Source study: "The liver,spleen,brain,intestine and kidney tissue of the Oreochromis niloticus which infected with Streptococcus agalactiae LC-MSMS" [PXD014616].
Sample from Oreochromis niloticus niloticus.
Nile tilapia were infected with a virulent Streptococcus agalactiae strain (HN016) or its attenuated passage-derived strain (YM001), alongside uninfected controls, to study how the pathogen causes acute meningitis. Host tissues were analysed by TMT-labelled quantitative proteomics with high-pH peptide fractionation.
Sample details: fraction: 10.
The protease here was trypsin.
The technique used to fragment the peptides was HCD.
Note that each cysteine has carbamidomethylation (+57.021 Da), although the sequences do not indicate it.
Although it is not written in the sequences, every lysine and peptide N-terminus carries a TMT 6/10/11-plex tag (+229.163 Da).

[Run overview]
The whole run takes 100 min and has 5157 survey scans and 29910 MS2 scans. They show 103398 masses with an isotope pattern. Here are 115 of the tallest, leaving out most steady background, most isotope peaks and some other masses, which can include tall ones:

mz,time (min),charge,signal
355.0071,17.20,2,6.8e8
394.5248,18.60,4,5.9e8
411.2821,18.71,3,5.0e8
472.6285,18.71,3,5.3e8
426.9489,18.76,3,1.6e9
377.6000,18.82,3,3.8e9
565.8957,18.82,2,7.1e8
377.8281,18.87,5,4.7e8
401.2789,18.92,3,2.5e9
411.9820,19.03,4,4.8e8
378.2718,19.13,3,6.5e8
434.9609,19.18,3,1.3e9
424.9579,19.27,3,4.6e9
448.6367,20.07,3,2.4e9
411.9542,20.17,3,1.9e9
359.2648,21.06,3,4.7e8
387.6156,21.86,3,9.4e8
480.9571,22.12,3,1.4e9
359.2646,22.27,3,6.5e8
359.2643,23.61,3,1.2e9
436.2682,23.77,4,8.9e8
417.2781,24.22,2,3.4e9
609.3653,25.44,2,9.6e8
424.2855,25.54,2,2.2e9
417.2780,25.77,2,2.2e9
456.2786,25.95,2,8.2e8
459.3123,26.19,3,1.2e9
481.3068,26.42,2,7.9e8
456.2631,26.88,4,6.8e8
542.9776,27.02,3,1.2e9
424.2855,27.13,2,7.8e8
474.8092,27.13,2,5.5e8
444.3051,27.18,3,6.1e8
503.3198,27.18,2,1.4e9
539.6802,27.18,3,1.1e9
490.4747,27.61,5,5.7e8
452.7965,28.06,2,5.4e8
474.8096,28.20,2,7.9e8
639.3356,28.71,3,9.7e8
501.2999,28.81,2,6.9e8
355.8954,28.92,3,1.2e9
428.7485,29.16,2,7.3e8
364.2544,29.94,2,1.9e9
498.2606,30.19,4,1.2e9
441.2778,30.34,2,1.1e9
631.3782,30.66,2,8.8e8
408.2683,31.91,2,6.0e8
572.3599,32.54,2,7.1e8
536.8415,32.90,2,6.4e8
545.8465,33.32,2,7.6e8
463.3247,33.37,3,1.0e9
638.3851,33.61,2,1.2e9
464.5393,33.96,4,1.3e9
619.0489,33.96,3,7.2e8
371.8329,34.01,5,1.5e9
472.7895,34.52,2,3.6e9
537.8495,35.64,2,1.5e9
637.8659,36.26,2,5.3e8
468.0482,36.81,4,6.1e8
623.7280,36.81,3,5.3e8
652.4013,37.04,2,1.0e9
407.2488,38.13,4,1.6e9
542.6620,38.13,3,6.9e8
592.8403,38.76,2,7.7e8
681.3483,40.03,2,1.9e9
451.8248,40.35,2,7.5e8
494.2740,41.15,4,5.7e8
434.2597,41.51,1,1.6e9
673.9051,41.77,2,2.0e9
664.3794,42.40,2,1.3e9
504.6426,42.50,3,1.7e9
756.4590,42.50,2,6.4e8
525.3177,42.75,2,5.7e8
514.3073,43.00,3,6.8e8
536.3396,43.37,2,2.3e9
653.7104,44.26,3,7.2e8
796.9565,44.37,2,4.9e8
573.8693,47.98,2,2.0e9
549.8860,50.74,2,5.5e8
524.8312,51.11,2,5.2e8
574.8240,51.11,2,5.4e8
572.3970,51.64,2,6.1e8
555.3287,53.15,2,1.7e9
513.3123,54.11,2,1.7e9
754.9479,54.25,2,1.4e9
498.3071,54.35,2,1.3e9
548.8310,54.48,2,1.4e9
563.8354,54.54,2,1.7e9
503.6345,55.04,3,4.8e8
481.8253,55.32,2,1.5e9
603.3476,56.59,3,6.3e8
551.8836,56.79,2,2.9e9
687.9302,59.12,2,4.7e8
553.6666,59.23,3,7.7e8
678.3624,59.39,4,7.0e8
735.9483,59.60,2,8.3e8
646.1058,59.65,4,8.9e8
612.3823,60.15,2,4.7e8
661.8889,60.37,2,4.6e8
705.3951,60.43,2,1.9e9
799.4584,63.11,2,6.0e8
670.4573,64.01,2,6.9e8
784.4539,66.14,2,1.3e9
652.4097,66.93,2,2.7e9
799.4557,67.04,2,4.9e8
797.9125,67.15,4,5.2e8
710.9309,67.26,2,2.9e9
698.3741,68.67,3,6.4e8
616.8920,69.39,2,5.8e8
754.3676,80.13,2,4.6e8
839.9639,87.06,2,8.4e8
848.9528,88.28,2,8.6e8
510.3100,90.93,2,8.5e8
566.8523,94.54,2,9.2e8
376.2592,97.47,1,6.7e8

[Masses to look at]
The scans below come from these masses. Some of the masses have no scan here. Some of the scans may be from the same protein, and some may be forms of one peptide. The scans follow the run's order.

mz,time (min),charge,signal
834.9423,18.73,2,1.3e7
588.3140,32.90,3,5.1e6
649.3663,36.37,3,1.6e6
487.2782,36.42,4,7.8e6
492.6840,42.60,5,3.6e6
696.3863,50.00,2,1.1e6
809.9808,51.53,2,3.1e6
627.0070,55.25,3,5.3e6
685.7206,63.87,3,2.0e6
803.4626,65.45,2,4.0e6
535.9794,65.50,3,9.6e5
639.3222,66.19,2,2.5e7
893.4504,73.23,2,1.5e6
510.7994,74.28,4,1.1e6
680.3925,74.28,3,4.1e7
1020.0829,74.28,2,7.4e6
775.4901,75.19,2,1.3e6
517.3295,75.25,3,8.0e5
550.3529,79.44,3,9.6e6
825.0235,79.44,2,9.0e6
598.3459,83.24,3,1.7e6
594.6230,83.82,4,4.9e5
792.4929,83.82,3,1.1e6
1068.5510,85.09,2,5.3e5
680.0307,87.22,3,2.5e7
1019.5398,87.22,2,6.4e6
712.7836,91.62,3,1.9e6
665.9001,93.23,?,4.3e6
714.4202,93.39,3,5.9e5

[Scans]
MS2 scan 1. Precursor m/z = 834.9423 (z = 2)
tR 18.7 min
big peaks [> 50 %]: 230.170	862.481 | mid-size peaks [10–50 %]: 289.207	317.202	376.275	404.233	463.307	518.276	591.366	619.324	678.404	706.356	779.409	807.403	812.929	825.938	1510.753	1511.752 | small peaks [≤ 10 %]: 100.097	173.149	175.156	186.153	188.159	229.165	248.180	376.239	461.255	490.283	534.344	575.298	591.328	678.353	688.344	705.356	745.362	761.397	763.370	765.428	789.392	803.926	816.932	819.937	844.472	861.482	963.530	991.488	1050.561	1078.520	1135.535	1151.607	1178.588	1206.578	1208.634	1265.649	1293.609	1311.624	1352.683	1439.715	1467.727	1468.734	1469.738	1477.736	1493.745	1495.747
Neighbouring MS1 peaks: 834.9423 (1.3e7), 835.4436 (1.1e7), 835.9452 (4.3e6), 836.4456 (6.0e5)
Match: SSGGTSTPSSGASK (confidence 99%)
From: Chromobox homolog 5 (HP1 alpha homolog, Drosophila) (CBX5, I3K2S6)
Peak annotations: {"tag ion": 230.170, "y7": 862.481, "b7": 807.403, "b6": 706.356, "b1": 317.202, "y2": 463.307, "y1": 376.275, "p-H2O²⁺": 825.938, "a7": 779.409, "b5": 619.324, "y4": 591.366, "b2": 404.233, "y5": 678.404, "a1": 289.207, "b4": 518.276, "b7-H2O": 789.392, "y8": 963.530, "y9": 1050.561, "b3": 461.255, "y3": 534.344, "y13": 1352.683, "a5": 591.328, "a2": 376.239, "b12": 1206.578, "y12": 1265.649, "y6": 765.428, "b9": 991.488, "b6-H2O": 688.344, "y11": 1208.634, "b13": 1293.609, "b10": 1078.520, "y7-H2O": 844.472, "b11": 1135.535, "y10": 1151.607, "a4": 490.283, "a12": 1178.588}

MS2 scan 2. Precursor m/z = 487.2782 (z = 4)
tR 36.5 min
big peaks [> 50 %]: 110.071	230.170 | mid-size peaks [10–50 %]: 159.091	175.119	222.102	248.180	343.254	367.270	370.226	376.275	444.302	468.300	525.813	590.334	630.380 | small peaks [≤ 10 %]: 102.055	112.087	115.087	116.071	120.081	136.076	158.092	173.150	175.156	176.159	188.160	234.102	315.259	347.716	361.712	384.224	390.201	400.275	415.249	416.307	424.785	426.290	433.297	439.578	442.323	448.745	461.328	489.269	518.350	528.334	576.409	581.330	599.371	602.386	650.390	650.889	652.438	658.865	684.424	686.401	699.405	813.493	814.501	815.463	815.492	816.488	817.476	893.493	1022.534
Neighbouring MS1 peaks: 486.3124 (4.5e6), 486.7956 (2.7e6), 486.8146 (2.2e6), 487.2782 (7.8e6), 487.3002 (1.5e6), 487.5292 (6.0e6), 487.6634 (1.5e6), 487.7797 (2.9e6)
Match: LTWHEDSDKK (confidence 99%)
From: Chromobox homolog 5 (HP1 alpha homolog, Drosophila) (CBX5, I3K2S6)
Peak annotations: {"Imm-H": 110.071, "tag ion": 230.170, "y6²⁺": 590.334, "b2": 444.302, "b1": 343.254, "Imm-W": 159.091, "y1": 376.275, "y5²⁺": 525.813, "y4²⁺": 468.300, "y2²⁺": 367.270, "b3": 630.380, "a1": 315.259, "a3": 602.386, "y7³⁺": 439.578, "b2-H2O": 426.290, "b4²⁺": 384.224, "y7²⁺": 658.865, "y6-H2O²⁺": 581.330, "a2": 416.307, "Imm-E": 102.055, "b5²⁺": 448.745, "y3²⁺": 424.785}

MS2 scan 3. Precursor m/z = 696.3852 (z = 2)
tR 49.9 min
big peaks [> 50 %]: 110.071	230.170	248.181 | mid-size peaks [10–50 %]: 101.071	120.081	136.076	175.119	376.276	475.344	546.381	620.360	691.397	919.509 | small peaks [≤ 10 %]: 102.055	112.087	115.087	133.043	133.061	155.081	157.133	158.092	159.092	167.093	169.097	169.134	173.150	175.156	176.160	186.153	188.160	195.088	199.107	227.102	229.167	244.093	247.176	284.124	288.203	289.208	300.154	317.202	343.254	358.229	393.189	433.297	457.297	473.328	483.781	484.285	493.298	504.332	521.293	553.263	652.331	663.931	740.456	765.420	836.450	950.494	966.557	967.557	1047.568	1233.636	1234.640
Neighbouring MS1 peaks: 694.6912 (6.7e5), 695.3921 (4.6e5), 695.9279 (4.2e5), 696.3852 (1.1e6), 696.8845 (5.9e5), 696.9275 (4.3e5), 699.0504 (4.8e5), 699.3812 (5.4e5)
Match: YCVIANPVAR (confidence 85%)
From: Major vault protein (MVP, A0A669CF57)
Peak annotations: {"tag ion": 230.170, "y1": 175.119, "Imm-Y": 136.076, "b3": 652.331, "b7": 1047.568, "b2": 553.263, "b6": 950.494, "y1-NH3": 158.092, "Imm-C(cam)": 133.043, "Imm-R-NH3": 112.087, "b4": 765.420, "b5": 836.450}

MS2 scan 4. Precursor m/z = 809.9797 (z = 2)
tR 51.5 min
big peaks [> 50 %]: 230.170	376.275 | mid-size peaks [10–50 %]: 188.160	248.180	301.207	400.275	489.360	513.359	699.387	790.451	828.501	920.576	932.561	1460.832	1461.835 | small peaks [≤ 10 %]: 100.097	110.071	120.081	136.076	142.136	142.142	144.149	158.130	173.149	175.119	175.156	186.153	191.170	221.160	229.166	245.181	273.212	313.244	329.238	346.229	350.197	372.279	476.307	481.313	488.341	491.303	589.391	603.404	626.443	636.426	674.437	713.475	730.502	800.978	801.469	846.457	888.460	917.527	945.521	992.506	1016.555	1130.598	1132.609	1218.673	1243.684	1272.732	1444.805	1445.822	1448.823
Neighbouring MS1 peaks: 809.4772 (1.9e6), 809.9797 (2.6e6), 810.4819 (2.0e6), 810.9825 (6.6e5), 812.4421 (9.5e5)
Match: AVLISDPTTDK selected as M+1 (confidence 99%)
From: Insulin-degrading enzyme (IDE, I3KC23)
Peak annotations: {"tag ion": 230.170, "y1": 376.275, "y5": 790.451, "b1": 301.207, "b2": 400.275, "b3": 513.359, "b6": 828.501, "a1": 273.212, "b4": 626.443, "y7": 992.506, "a2": 372.279, "b5": 713.475, "y2": 491.303, "y9": 1218.673}

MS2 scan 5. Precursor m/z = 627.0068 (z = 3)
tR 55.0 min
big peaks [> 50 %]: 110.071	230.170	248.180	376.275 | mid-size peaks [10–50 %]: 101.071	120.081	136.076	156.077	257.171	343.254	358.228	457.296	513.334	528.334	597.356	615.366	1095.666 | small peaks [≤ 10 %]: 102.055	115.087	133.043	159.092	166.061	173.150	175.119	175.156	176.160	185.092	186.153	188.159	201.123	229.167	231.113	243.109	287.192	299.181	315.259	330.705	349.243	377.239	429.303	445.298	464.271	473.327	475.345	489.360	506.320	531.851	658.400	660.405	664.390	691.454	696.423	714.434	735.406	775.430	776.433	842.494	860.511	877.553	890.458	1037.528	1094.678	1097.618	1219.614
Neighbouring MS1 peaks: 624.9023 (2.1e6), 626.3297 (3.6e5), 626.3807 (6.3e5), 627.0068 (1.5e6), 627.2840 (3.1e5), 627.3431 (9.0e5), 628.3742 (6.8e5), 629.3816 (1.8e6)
Match: GAVASVQFDDFHK (confidence 99%)
From: Major vault protein (MVP, A0A669CF57)
Peak annotations: {"tag ion": 230.170, "Imm-H": 110.071, "y1": 376.275, "Imm-F": 120.081, "b5": 615.366, "b4": 528.334, "y2²⁺": 257.171, "y2": 513.334, "Imm-Q": 101.071, "b3": 457.296, "b5-H2O": 597.356, "b2": 358.228, "b6": 714.434, "y3": 660.405, "b7": 842.494, "y5": 890.458, "y6": 1037.528, "b6-H2O": 696.423, "y3²⁺": 330.705, "y4": 775.430, "y4+i": 776.433, "b1": 287.192, "b10": 1219.614, "a3": 429.303}

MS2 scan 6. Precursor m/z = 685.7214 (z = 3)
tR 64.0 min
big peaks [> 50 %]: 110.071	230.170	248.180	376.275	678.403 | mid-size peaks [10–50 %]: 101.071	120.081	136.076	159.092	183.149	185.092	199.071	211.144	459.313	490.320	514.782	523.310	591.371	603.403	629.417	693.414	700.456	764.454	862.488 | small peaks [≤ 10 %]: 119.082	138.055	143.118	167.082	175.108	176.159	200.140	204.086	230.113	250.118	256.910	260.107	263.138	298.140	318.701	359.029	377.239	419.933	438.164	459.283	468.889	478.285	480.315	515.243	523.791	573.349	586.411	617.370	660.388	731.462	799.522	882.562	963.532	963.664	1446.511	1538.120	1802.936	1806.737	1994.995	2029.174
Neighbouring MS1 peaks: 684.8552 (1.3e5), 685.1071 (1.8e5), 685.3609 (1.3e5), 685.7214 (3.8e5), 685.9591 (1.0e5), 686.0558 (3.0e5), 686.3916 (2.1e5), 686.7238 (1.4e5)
Match: FTISPSTTQVAGIM[Oxidation]K (confidence 99%)
From: F-actin-capping protein subunit alpha (CAPZA2, I3J7S5)
Peak annotations: {"tag ion": 230.170, "y1": 376.275, "b4": 678.403, "y2-CH4SO": 459.313, "Imm-F": 120.081, "y5-CH4SO": 700.456, "y2": 523.310, "y4": 693.414, "b6": 862.488, "b3": 591.371, "y4-CH4SO": 629.417, "Imm-Q": 101.071, "y5": 764.454, "b4-H2O": 660.388, "b2": 478.285, "y6-CH4SO": 799.522, "b7": 963.532, "y3²⁺": 318.701, "b1": 377.239, "internal PSTTQ": 515.243}

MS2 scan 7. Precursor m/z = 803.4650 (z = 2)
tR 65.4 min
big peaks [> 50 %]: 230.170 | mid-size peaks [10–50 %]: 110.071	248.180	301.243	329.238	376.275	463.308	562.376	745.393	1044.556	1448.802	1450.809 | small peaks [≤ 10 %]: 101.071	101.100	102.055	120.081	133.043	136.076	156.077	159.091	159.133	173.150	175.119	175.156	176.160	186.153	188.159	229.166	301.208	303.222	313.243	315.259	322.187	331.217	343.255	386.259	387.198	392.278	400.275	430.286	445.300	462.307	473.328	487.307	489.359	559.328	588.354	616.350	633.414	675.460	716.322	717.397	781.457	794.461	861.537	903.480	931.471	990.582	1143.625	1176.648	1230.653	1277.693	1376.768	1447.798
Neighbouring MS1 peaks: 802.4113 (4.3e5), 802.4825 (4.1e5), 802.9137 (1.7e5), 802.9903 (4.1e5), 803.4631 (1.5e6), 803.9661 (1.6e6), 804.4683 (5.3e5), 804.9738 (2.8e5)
Match: VTGEEWLVSK (confidence 99%)
From: Major vault protein (MVP, A0A669CF57)
Peak annotations: {"tag ion": 230.170, "y2": 463.308, "y1": 376.275, "b1": 329.238, "a1": 301.243, "b5": 745.393, "y3": 562.376, "b7": 1044.556, "b6": 931.471, "b4": 616.350, "b2": 430.286, "y4": 675.460, "y9": 1277.693, "y5": 861.537, "p-H2O²⁺": 794.461, "b8": 1143.625, "Imm-W": 159.091, "y8": 1176.648, "a6": 903.480, "b3": 487.307, "a4": 588.354, "a5": 717.397, "y6": 990.582, "Imm-E": 102.055, "y2-H2O": 445.300, "b9": 1230.653}

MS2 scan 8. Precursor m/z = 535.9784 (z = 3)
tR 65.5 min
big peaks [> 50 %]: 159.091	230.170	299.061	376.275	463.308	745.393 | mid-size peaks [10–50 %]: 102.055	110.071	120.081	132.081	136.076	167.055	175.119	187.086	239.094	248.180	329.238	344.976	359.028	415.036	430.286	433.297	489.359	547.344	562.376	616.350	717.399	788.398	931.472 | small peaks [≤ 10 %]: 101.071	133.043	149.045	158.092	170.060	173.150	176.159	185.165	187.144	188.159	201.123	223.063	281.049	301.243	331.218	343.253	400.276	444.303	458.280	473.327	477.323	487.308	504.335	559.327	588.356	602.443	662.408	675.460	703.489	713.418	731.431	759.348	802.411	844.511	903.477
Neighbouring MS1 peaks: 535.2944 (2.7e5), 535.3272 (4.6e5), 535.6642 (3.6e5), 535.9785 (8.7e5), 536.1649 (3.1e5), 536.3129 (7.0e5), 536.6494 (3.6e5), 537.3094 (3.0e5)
The same neutral mass as scan 7, in a different charge state and at about the same time. Shared peaks include scan 7's b3, b4, b5, b6, y1, y2, y3 and y4.
Match: VTGEEWLVSK (confidence 99%)
From: Major vault protein (MVP, A0A669CF57)
Peak annotations: {"Imm-W": 159.091, "tag ion": 230.170, "y2": 463.308, "y1": 376.275, "b5": 745.393, "y3": 562.376, "b4": 616.350, "b6": 931.472, "Imm-E": 102.055, "a5": 717.399, "b1": 329.238, "b2": 430.286, "y4": 675.460, "a6": 903.477, "b3": 487.308, "a1": 301.243, "a4": 588.356, "y5-NH3": 844.511}

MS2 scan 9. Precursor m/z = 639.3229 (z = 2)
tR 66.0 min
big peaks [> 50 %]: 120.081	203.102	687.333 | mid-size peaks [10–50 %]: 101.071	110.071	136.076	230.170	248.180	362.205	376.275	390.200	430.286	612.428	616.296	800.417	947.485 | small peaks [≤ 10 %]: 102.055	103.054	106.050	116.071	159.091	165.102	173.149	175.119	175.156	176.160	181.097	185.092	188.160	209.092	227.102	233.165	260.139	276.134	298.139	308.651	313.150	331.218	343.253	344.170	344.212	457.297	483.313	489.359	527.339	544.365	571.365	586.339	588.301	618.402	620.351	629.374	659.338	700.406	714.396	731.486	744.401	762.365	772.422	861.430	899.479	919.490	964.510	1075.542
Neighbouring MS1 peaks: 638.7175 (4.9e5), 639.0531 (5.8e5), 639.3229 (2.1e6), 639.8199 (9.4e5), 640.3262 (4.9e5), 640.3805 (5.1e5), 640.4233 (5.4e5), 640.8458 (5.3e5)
Match: unassigned

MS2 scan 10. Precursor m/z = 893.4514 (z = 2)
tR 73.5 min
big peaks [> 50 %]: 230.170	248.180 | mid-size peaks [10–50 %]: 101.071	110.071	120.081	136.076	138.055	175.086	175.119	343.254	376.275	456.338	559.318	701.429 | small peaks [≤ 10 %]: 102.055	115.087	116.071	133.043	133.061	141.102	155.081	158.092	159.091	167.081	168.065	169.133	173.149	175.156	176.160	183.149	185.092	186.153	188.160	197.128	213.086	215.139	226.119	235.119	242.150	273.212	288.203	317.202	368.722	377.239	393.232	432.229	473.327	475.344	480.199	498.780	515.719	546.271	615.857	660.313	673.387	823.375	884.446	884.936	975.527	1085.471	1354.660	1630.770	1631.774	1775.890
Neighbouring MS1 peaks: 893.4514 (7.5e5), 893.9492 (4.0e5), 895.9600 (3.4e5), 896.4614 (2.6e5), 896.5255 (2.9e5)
Match: no confident match

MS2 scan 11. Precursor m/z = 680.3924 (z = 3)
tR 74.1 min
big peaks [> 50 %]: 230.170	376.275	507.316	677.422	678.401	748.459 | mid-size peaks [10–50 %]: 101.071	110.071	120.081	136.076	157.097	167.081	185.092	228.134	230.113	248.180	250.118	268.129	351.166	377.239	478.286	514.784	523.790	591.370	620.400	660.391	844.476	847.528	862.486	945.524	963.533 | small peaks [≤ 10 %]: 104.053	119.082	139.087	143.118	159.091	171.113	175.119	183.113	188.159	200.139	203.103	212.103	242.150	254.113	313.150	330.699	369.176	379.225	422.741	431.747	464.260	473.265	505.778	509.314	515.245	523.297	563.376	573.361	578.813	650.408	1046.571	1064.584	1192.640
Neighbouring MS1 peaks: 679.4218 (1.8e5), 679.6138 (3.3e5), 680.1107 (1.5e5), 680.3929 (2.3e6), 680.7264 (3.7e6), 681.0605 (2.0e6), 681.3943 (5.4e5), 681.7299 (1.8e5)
Relative to scan 6, this peptide measures about 15.99 Da lighter. Recurring here: scan 6's b1, b2, b3, b4, b6, b7 and y1. Shifted by that mass: scan 6's y2 to 507.316, y4 to 677.422, y5 to 748.459.
Match: FTISPSTTQVAGIMK (confidence 99%)
From: F-actin-capping protein subunit alpha (CAPZA2, I3J7S5)
Peak annotations: {"b4": 678.401, "y2": 507.316, "y1": 376.275, "tag ion": 230.170, "y4": 677.422, "y5": 748.459, "b3": 591.370, "Imm-Q": 101.071, "internal SP": 185.092, "b6": 862.486, "Imm-F": 120.081, "b2": 478.286, "b4-H2O": 660.391, "internal TQ": 230.113, "internal SP-H2O": 167.081, "y3": 620.400, "b7": 963.533, "y6": 847.528, "b7-H2O": 945.524, "internal QV": 228.134, "b6-H2O": 844.476, "internal SP-CO": 157.097, "b1": 377.239, "internal VA-CO": 143.118, "y4-NH3²⁺": 330.699, "b8-H2O": 1046.571, "b8": 1064.584, "internal VA": 171.113, "internal QV-CO": 200.139, "b9": 1192.640, "internal PSTTQ": 515.245, "a3": 563.376, "a4": 650.408, "Imm-M": 104.053, "internal TQ-H2O": 212.103, "internal TT": 203.103, "b3-H2O": 573.361, "internal AGI": 242.150}

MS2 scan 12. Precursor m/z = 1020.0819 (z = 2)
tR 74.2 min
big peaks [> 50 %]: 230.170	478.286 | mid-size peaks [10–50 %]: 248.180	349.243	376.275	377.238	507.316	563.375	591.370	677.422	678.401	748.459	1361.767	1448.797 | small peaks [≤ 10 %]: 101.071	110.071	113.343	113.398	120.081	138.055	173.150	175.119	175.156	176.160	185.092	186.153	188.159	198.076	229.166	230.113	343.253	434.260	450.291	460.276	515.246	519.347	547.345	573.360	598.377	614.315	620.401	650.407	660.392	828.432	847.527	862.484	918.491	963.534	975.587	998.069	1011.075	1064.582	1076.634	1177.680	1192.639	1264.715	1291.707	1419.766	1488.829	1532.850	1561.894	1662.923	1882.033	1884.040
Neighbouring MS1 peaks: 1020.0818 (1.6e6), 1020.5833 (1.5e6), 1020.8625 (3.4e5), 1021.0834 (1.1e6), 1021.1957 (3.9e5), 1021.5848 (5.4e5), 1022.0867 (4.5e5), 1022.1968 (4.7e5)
The same neutral mass as scan 11, in a different charge state and at about the same time. Recurring here: that scan's b8, b9, y1, y2, y3, y4, y5 and y6.
Match: FTISPSTTQVAGIMK (confidence 99%)
From: F-actin-capping protein subunit alpha (CAPZA2, I3J7S5)
Peak annotations: {"tag ion": 230.170, "b2": 478.286, "b4": 678.401, "b1": 377.238, "y1": 376.275, "y2": 507.316, "b3": 591.370, "y5": 748.459, "y11": 1361.767, "y4": 677.422, "a1": 349.243, "y12": 1448.797, "a3": 563.375, "y6": 847.527, "a2": 450.291, "b9": 1192.639, "b10": 1291.707, "Imm-F": 120.081, "b4-H2O": 660.392, "b3-H2O": 573.360, "y3": 620.401, "a4": 650.407, "b2-H2O": 460.276, "y10": 1264.715, "y7": 975.587, "Imm-Q": 101.071, "y14": 1662.923, "b12": 1419.766, "internal PSTTQ": 515.246, "y8": 1076.634, "b7": 963.534, "p-H2O²⁺": 1011.075, "b8": 1064.582, "b6": 862.484, "y13": 1561.894, "internal TQ": 230.113, "internal PSTTQV": 614.315, "y9": 1177.680, "internal SP": 185.092, "b13": 1532.850}

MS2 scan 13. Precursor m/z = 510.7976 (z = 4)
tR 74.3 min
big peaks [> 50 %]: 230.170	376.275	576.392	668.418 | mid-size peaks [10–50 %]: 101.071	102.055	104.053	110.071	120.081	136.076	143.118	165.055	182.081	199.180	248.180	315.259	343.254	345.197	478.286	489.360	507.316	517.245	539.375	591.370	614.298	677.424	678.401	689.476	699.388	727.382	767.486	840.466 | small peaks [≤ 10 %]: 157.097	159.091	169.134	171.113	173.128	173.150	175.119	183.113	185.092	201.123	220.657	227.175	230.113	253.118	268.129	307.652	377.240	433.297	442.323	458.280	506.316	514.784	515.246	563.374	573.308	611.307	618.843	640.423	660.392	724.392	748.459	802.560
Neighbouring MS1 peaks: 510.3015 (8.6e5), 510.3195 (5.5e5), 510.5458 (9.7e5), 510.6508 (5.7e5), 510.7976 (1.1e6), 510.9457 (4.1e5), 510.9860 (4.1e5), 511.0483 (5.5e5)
Match: FTISPSTTQVAGIMK selected as M+1 (confidence 99%)
From: F-actin-capping protein subunit alpha (CAPZA2, I3J7S5)
Peak annotations: {"y1": 376.275, "tag ion": 230.170, "y2": 507.316, "b2": 478.286, "Imm-F": 120.081, "b4": 678.401, "b3": 591.370, "y4": 677.424, "Imm-Q": 101.071, "Imm-M": 104.053, "b1": 377.240, "y5": 748.459, "b4-H2O": 660.392, "internal PSTTQ": 515.246, "a3": 563.374}

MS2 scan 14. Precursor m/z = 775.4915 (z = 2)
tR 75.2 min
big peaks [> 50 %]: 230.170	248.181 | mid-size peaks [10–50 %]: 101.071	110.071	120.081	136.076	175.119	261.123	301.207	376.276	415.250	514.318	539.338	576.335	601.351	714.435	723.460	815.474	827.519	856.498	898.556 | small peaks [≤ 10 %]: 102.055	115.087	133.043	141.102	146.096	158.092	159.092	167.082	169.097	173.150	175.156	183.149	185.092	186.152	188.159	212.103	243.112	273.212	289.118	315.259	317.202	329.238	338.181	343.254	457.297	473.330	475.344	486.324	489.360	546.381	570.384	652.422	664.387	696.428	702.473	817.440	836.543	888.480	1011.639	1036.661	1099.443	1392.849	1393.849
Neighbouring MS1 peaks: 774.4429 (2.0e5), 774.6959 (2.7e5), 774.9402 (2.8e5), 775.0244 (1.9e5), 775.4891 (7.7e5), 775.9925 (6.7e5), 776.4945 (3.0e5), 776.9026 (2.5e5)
Match: ANVSLLALYK (confidence 99%)
From: Small ribosomal subunit protein uS12 (RPS23, A0A669FAG9)
Peak annotations: {"tag ion": 230.170, "y1": 376.276, "Imm-Y": 136.076, "b2": 415.250, "y2": 539.338, "b1": 301.207, "b5": 714.435, "b6": 827.519, "b7": 898.556, "b4": 601.351, "b3": 514.318, "y4": 723.460, "y3": 652.422, "a3": 486.324, "a1": 273.212, "b8": 1011.639, "y5": 836.543, "y7": 1036.661, "b5-H2O": 696.428}

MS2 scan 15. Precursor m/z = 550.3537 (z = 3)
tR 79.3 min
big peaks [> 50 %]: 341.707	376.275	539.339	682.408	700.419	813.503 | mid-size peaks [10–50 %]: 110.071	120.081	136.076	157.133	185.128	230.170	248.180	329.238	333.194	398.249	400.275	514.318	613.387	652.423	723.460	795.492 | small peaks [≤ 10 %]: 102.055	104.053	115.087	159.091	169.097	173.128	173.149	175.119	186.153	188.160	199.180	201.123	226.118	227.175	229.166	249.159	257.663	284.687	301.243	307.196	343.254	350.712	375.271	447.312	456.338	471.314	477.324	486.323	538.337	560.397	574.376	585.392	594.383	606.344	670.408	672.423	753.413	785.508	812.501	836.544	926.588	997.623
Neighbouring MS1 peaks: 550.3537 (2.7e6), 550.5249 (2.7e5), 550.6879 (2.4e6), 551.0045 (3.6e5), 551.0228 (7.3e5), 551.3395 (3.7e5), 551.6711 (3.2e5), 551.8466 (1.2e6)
Compared with scan 14, this peptide measures about 99.07 Da heavier. Shared peaks include that scan's y1, y2, y3, y4 and y5. Moved by the same mass: scan 14's b1 to 400.275 (b2 here), b2 to 514.318 (b3 here), b3 to 613.387 (b4 here), b4 to 700.419 (b5 here), b5 to 813.503 (b6 here).
Match: VANVSLLALYK (confidence 99%)
From: Small ribosomal subunit protein uS12 (RPS23, A0A669FAG9)
Peak annotations: {"y2": 539.339, "y1": 376.275, "b5": 700.419, "b5-H2O": 682.408, "b6": 813.503, "tag ion": 230.170, "b3": 514.318, "y3": 652.423, "y4": 723.460, "b4": 613.387, "Imm-Y": 136.076, "internal LA-CO": 157.133, "b6-H2O": 795.492, "b2": 400.275, "b1": 329.238, "internal LA": 185.128, "a6": 785.508, "b7": 926.588, "a4": 585.392, "b8": 997.623, "y5": 836.544, "a1": 301.243, "internal SL": 201.123, "internal LL-CO": 199.180, "internal LL": 227.175, "a5": 672.423, "a3": 486.323, "internal SL-CO": 173.128}

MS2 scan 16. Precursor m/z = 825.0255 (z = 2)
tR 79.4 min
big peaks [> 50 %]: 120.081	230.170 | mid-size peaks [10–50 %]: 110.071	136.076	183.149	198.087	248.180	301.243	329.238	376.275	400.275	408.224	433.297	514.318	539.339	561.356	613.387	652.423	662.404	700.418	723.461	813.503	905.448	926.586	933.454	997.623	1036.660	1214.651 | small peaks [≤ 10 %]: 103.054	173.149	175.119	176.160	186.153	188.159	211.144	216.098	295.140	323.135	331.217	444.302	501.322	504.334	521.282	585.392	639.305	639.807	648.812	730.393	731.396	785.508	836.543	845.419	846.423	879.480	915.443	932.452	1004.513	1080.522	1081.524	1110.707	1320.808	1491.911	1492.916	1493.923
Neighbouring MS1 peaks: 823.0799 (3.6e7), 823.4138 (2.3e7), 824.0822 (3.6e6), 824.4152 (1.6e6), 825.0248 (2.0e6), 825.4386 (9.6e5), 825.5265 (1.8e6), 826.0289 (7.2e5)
The same neutral mass as scan 15, in a different charge state and at about the same time. Shared peaks include that scan's b6, b7, b8, y1, y2, y3, y4 and y5.
Match: VANVSLLALYK (confidence 99%)
From: Small ribosomal subunit protein uS12 (RPS23, A0A669FAG9)
Peak annotations: {"tag ion": 230.170, "y1": 376.275, "b1": 329.238, "b3": 514.318, "a1": 301.243, "y2": 539.339, "b6": 813.503, "b2": 400.275, "b5": 700.418, "y4": 723.461, "b8": 997.623, "y3": 652.423, "b4": 613.387, "b7": 926.586, "Imm-Y": 136.076, "y7": 1036.660, "y5": 836.543, "a4": 585.392, "y10": 1320.808, "b9": 1110.707, "a6": 785.508}

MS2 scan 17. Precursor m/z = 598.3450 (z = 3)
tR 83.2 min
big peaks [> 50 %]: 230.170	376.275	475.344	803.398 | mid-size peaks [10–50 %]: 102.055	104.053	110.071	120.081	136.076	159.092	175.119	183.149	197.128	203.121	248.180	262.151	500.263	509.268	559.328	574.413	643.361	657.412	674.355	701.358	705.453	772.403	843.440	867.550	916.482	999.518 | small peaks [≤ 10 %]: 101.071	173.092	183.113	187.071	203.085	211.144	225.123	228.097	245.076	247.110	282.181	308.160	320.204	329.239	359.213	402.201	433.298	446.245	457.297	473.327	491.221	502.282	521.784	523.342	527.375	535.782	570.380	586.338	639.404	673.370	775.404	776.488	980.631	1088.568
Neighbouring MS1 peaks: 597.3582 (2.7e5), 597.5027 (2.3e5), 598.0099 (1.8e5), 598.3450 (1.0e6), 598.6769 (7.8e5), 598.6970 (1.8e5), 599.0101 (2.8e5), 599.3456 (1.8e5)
Match: ESLDELTAMVVK (confidence 99%)
From: Insulin-degrading enzyme (IDE, I3KC23)
Peak annotations: {"y2": 475.344, "y1": 376.275, "b5": 803.398, "tag ion": 230.170, "b4": 674.355, "y3": 574.413, "Imm-E": 102.055, "Imm-M": 104.053, "y4": 705.453, "b7-H2O": 999.518, "b3": 559.328, "b6": 916.482, "b8": 1088.568, "internal DE": 245.076, "y5": 776.488, "b2": 446.245, "b1": 359.213, "a5": 775.404, "internal AM": 203.085, "internal TA": 173.092}

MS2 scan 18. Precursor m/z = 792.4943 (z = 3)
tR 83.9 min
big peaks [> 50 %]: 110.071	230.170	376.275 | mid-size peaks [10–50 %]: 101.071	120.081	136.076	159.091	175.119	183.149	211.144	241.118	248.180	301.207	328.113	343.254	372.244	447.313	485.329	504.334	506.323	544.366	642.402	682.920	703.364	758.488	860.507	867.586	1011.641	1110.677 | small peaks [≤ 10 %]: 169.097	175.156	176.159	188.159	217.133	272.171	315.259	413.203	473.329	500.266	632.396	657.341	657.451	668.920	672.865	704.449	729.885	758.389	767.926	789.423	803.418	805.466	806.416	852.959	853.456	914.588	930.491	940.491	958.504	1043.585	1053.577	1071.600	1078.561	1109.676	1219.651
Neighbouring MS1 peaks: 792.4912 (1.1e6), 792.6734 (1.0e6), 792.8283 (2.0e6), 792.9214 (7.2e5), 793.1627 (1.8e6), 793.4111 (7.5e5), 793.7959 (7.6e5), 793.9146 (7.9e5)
Match: AALFLDFKPPLSIQK (confidence 99%)
From: Amine oxidase (LOC100703315, I3KDE4)
Peak annotations: {"tag ion": 230.170, "y1": 376.275, "Imm-F": 120.081, "y7": 1011.641, "b8²⁺": 682.920, "b6": 860.507, "b1": 301.207, "b2": 372.244, "Imm-Q": 101.071, "b3": 485.329, "y9²⁺": 758.488, "y7²⁺": 506.323, "y2": 504.334, "y4": 704.449, "b4": 632.396, "y6": 914.588}

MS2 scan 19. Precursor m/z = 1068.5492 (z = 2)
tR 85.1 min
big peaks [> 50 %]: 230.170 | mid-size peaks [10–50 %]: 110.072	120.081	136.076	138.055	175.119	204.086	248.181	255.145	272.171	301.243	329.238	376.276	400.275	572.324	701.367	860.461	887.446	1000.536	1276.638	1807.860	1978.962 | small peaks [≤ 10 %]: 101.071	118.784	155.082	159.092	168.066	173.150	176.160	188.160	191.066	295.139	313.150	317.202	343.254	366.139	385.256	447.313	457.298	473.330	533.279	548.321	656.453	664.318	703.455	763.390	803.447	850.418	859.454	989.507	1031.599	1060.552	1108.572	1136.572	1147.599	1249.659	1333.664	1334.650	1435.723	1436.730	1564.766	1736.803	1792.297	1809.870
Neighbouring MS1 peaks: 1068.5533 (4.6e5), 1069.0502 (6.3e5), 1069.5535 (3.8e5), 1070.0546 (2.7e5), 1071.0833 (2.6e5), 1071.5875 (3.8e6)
Match: VAGDEWLFEGPGTYIPR (confidence 99%)
From: Major vault protein (MVP, A0A669CF57)
Peak annotations: {"tag ion": 230.170, "b1": 329.238, "b4": 572.324, "a1": 301.243, "y8": 860.461, "y2": 272.171, "b5": 701.367, "Imm-F": 120.081, "Imm-Y": 136.076, "y1": 175.119, "b2": 400.275, "y2-NH3": 255.145, "b7": 1000.536, "b9": 1276.638, "b6": 887.446, "y16": 1807.860, "y13": 1564.766, "y10": 1136.572, "Imm-W": 159.092, "b8": 1147.599, "y11": 1249.659, "b3": 457.298, "y9": 989.507, "y3": 385.256, "y12+i": 1436.730, "y12": 1435.723, "y7": 803.447, "internal GP": 155.082, "a6": 859.454, "y4": 548.321, "internal GPGT": 313.150, "b10": 1333.664}

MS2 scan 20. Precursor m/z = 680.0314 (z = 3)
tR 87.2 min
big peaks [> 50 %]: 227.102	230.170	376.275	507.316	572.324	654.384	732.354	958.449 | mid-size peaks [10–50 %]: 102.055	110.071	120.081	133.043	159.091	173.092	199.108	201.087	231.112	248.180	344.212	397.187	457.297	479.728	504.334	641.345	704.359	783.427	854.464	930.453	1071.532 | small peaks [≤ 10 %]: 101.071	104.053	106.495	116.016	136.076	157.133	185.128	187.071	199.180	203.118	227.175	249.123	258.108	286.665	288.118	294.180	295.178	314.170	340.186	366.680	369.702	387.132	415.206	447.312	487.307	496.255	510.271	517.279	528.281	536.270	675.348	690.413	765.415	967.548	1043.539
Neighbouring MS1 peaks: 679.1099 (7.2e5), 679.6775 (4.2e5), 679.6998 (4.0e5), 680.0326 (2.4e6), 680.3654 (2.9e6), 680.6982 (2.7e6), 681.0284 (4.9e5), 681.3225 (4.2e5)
Match: NLDCPELIAEFMK (confidence 99%)
From: Chromobox homolog 5 (HP1 alpha homolog, Drosophila) (CBX5, I3K2S6)
Peak annotations: {"y1": 376.275, "b4": 732.354, "b6": 958.449, "internal PE": 227.102, "y2": 507.316, "tag ion": 230.170, "b3": 572.324, "y3": 654.384, "Imm-F": 120.081, "y5": 854.464, "b7": 1071.532, "y4": 783.427, "internal PE-CO": 199.108, "internal AE": 201.087, "a4": 704.359, "b2": 457.297, "b1": 344.212, "Imm-E": 102.055, "Imm-C(cam)": 133.043, "a6": 930.453, "internal AE-CO": 173.092, "internal IA": 185.128, "y6": 967.548, "internal PEL": 340.186, "a7": 1043.539, "Imm-M": 104.053, "internal LI-CO": 199.180, "internal IA-CO": 157.133, "y4-H2O": 765.415, "internal LI": 227.175, "internal CPE": 387.132, "internal IAE": 314.170}

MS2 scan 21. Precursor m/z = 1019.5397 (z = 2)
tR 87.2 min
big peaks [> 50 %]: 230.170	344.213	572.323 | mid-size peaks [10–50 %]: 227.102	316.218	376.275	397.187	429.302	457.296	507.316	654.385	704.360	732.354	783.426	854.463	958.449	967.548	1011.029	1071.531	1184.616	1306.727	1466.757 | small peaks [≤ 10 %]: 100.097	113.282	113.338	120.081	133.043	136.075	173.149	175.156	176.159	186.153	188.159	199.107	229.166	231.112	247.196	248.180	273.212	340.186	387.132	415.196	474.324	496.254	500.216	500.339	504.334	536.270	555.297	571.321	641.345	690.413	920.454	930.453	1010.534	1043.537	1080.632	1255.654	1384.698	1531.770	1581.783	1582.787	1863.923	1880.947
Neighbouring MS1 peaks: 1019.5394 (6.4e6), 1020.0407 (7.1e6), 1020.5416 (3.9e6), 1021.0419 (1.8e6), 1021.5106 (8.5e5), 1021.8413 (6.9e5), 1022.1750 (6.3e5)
The same neutral mass as scan 20, in a different charge state and at about the same time. Shared peaks include that scan's b6, b7, y1, y2, y3, y4, y5 and y6.
Match: NLDCPELIAEFMK (confidence 99%)
From: Chromobox homolog 5 (HP1 alpha homolog, Drosophila) (CBX5, I3K2S6)
Peak annotations: {"tag ion": 230.170, "b3": 572.323, "b1": 344.213, "y1": 376.275, "y5": 854.463, "b4": 732.354, "y3": 654.385, "b6": 958.449, "y2": 507.316, "b7": 1071.531, "b2": 457.296, "a4": 704.360, "y9": 1306.727, "a2": 429.302, "y4": 783.426, "y10": 1466.757, "y6": 967.548, "b8": 1184.616, "a1": 316.218, "p-NH3²⁺": 1011.029, "internal PE": 227.102, "Imm-F": 120.081, "y7": 1080.632, "internal PEL": 340.186, "b10": 1384.698, "b9": 1255.654, "internal CPE": 387.132, "a7": 1043.537, "a6": 930.453, "p-H2O²⁺": 1010.534, "y11+i": 1582.787, "b3-NH3": 555.297, "y11": 1581.783, "b11": 1531.770, "internal CPEL": 500.216, "internal PE-CO": 199.107, "Imm-C(cam)": 133.043}

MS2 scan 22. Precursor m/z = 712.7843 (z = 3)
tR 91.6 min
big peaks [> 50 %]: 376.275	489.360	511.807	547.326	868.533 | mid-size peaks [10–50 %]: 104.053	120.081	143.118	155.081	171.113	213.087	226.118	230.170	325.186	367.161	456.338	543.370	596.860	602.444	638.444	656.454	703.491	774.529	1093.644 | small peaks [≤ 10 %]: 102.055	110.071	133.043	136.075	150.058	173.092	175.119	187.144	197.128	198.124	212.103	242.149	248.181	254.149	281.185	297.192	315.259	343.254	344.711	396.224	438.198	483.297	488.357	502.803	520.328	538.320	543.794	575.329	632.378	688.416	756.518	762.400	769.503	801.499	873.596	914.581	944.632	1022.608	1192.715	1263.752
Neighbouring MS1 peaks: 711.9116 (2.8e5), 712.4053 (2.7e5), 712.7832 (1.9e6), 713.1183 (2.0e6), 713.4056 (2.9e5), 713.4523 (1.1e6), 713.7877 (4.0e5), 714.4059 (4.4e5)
Match: LLSLPDPGAVAVATILK (confidence 99%)
From: Triokinase/FMN cyclase (TKFC, I3IV90)
Peak annotations: {"y2": 489.360, "y1": 376.275, "b6": 868.533, "b4": 656.454, "tag ion": 230.170, "internal PGA": 226.118, "y5": 774.529, "b9": 1093.644, "y4": 703.491, "internal PG": 155.081, "internal PDPG": 367.161, "y3": 602.444, "b3": 543.370, "internal AV": 171.113, "internal PD": 213.087, "internal PGAV": 325.186, "b2": 456.338, "internal AV-CO": 143.118, "b4-H2O": 638.444, "b1": 343.254, "b8": 1022.608, "internal PDPGA": 438.198, "internal PGAVA": 396.224, "y6": 873.596, "y7": 944.632, "b11": 1263.752, "y5-H2O": 756.518, "internal AVA": 242.149, "internal AT": 173.092, "b10": 1192.715, "a1": 315.259}

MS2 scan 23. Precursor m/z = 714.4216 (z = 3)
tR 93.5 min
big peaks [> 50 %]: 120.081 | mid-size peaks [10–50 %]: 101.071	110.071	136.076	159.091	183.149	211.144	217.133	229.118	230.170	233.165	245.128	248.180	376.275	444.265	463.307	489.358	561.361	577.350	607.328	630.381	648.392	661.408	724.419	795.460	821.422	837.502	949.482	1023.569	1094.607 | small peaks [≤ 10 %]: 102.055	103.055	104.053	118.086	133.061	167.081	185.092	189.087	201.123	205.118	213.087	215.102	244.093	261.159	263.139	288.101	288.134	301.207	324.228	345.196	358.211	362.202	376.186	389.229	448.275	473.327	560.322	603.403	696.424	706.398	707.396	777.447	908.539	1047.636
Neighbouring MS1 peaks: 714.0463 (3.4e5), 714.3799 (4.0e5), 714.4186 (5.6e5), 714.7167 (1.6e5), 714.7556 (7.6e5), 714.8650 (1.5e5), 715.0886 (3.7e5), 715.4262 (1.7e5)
Match: AFLSFIDAPILFNSK (confidence 99%)
From: Amine oxidase (LOC100703315, I3KDE4)
Peak annotations: {"Imm-F": 120.081, "y1": 376.275, "tag ion": 230.170, "internal PI-CO": 183.149, "y3": 577.350, "y4": 724.419, "b7": 1023.569, "b5": 795.460, "b4": 648.392, "y2": 463.307, "internal PI": 211.144, "b8": 1094.607, "b3": 561.361, "b4-H2O": 630.381, "y5": 837.502, "internal ID": 229.118, "internal FL-CO": 233.165, "y4-NH3": 707.396, "b2": 448.275, "internal FID": 376.186, "b1": 301.207, "internal FL": 261.159, "b5-H2O": 777.447, "internal LS": 201.123, "y7": 1047.636, "internal PIL": 324.228, "b6": 908.539, "y3-NH3": 560.322}

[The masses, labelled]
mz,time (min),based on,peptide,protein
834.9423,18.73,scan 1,SSGGTSTPSSGASK,CBX5
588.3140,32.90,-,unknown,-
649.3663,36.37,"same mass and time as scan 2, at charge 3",LTWHEDSDKK,CBX5
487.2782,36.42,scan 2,LTWHEDSDKK,CBX5
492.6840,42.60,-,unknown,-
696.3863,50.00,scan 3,YCVIANPVAR,MVP
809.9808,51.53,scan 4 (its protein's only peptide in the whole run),AVLISDPTTDK selected as M+1,IDE (rests on one peptide)
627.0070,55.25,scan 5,GAVASVQFDDFHK,MVP
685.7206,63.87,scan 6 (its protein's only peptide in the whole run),FTISPSTTQVAGIM[Oxidation]K,CAPZA2 (rests on one peptide)
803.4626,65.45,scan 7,VTGEEWLVSK,MVP
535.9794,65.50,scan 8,VTGEEWLVSK,MVP
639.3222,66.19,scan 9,unknown,-
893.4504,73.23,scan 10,unknown,-
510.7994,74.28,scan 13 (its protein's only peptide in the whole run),FTISPSTTQVAGIMK selected as M+1,CAPZA2 (rests on one peptide)
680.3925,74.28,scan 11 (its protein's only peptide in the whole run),FTISPSTTQVAGIMK,CAPZA2 (rests on one peptide)
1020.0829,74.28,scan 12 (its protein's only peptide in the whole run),FTISPSTTQVAGIMK,CAPZA2 (rests on one peptide)
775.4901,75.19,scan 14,ANVSLLALYK,RPS23
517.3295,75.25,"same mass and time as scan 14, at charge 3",ANVSLLALYK,RPS23
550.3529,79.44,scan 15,VANVSLLALYK,RPS23
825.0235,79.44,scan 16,VANVSLLALYK,RPS23
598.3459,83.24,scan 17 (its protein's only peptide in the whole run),ESLDELTAMVVK,IDE (rests on one peptide)
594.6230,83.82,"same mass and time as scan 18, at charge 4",AALFLDFKPPLSIQK,Amine oxidase (I3KDE4)
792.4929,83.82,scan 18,AALFLDFKPPLSIQK,Amine oxidase (I3KDE4)
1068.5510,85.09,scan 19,VAGDEWLFEGPGTYIPR,MVP
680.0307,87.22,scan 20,NLDCPELIAEFMK,CBX5
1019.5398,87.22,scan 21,NLDCPELIAEFMK,CBX5
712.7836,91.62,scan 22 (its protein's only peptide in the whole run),LLSLPDPGAVAVATILK,TKFC (rests on one peptide)
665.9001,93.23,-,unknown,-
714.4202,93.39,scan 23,AFLSFIDAPILFNSK,Amine oxidase (I3KDE4)

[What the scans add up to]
- Scans 1, 2, 20 and 21: 3 peptides of Chromobox homolog 5 (HP1 alpha homolog, Drosophila) (CBX5, I3K2S6). These scans cover residues 54-66, 71-84 and 183-192 of its 199 residues.
- Scans 3, 5, 7, 8 and 19: 4 peptides of Major vault protein (MVP, A0A669CF57). These scans cover residues 71-80, 151-167, 204-213 and 610-622 of its 878 residues.
- Scans 4 and 17: 2 peptides of Insulin-degrading enzyme (IDE, I3KC23). These scans cover residues 64-74 and 251-262 of its 1008 residues.
- Scans 14, 15 and 16: 2 peptides of Small ribosomal subunit protein uS12 (RPS23, A0A669FAG9). These scans cover residues 143-153 of its 161 residues.
- Scans 18 and 23: 2 peptides of Amine oxidase (LOC100703315, I3KDE4). These scans cover residues 276-290 and 329-343 of its 528 residues.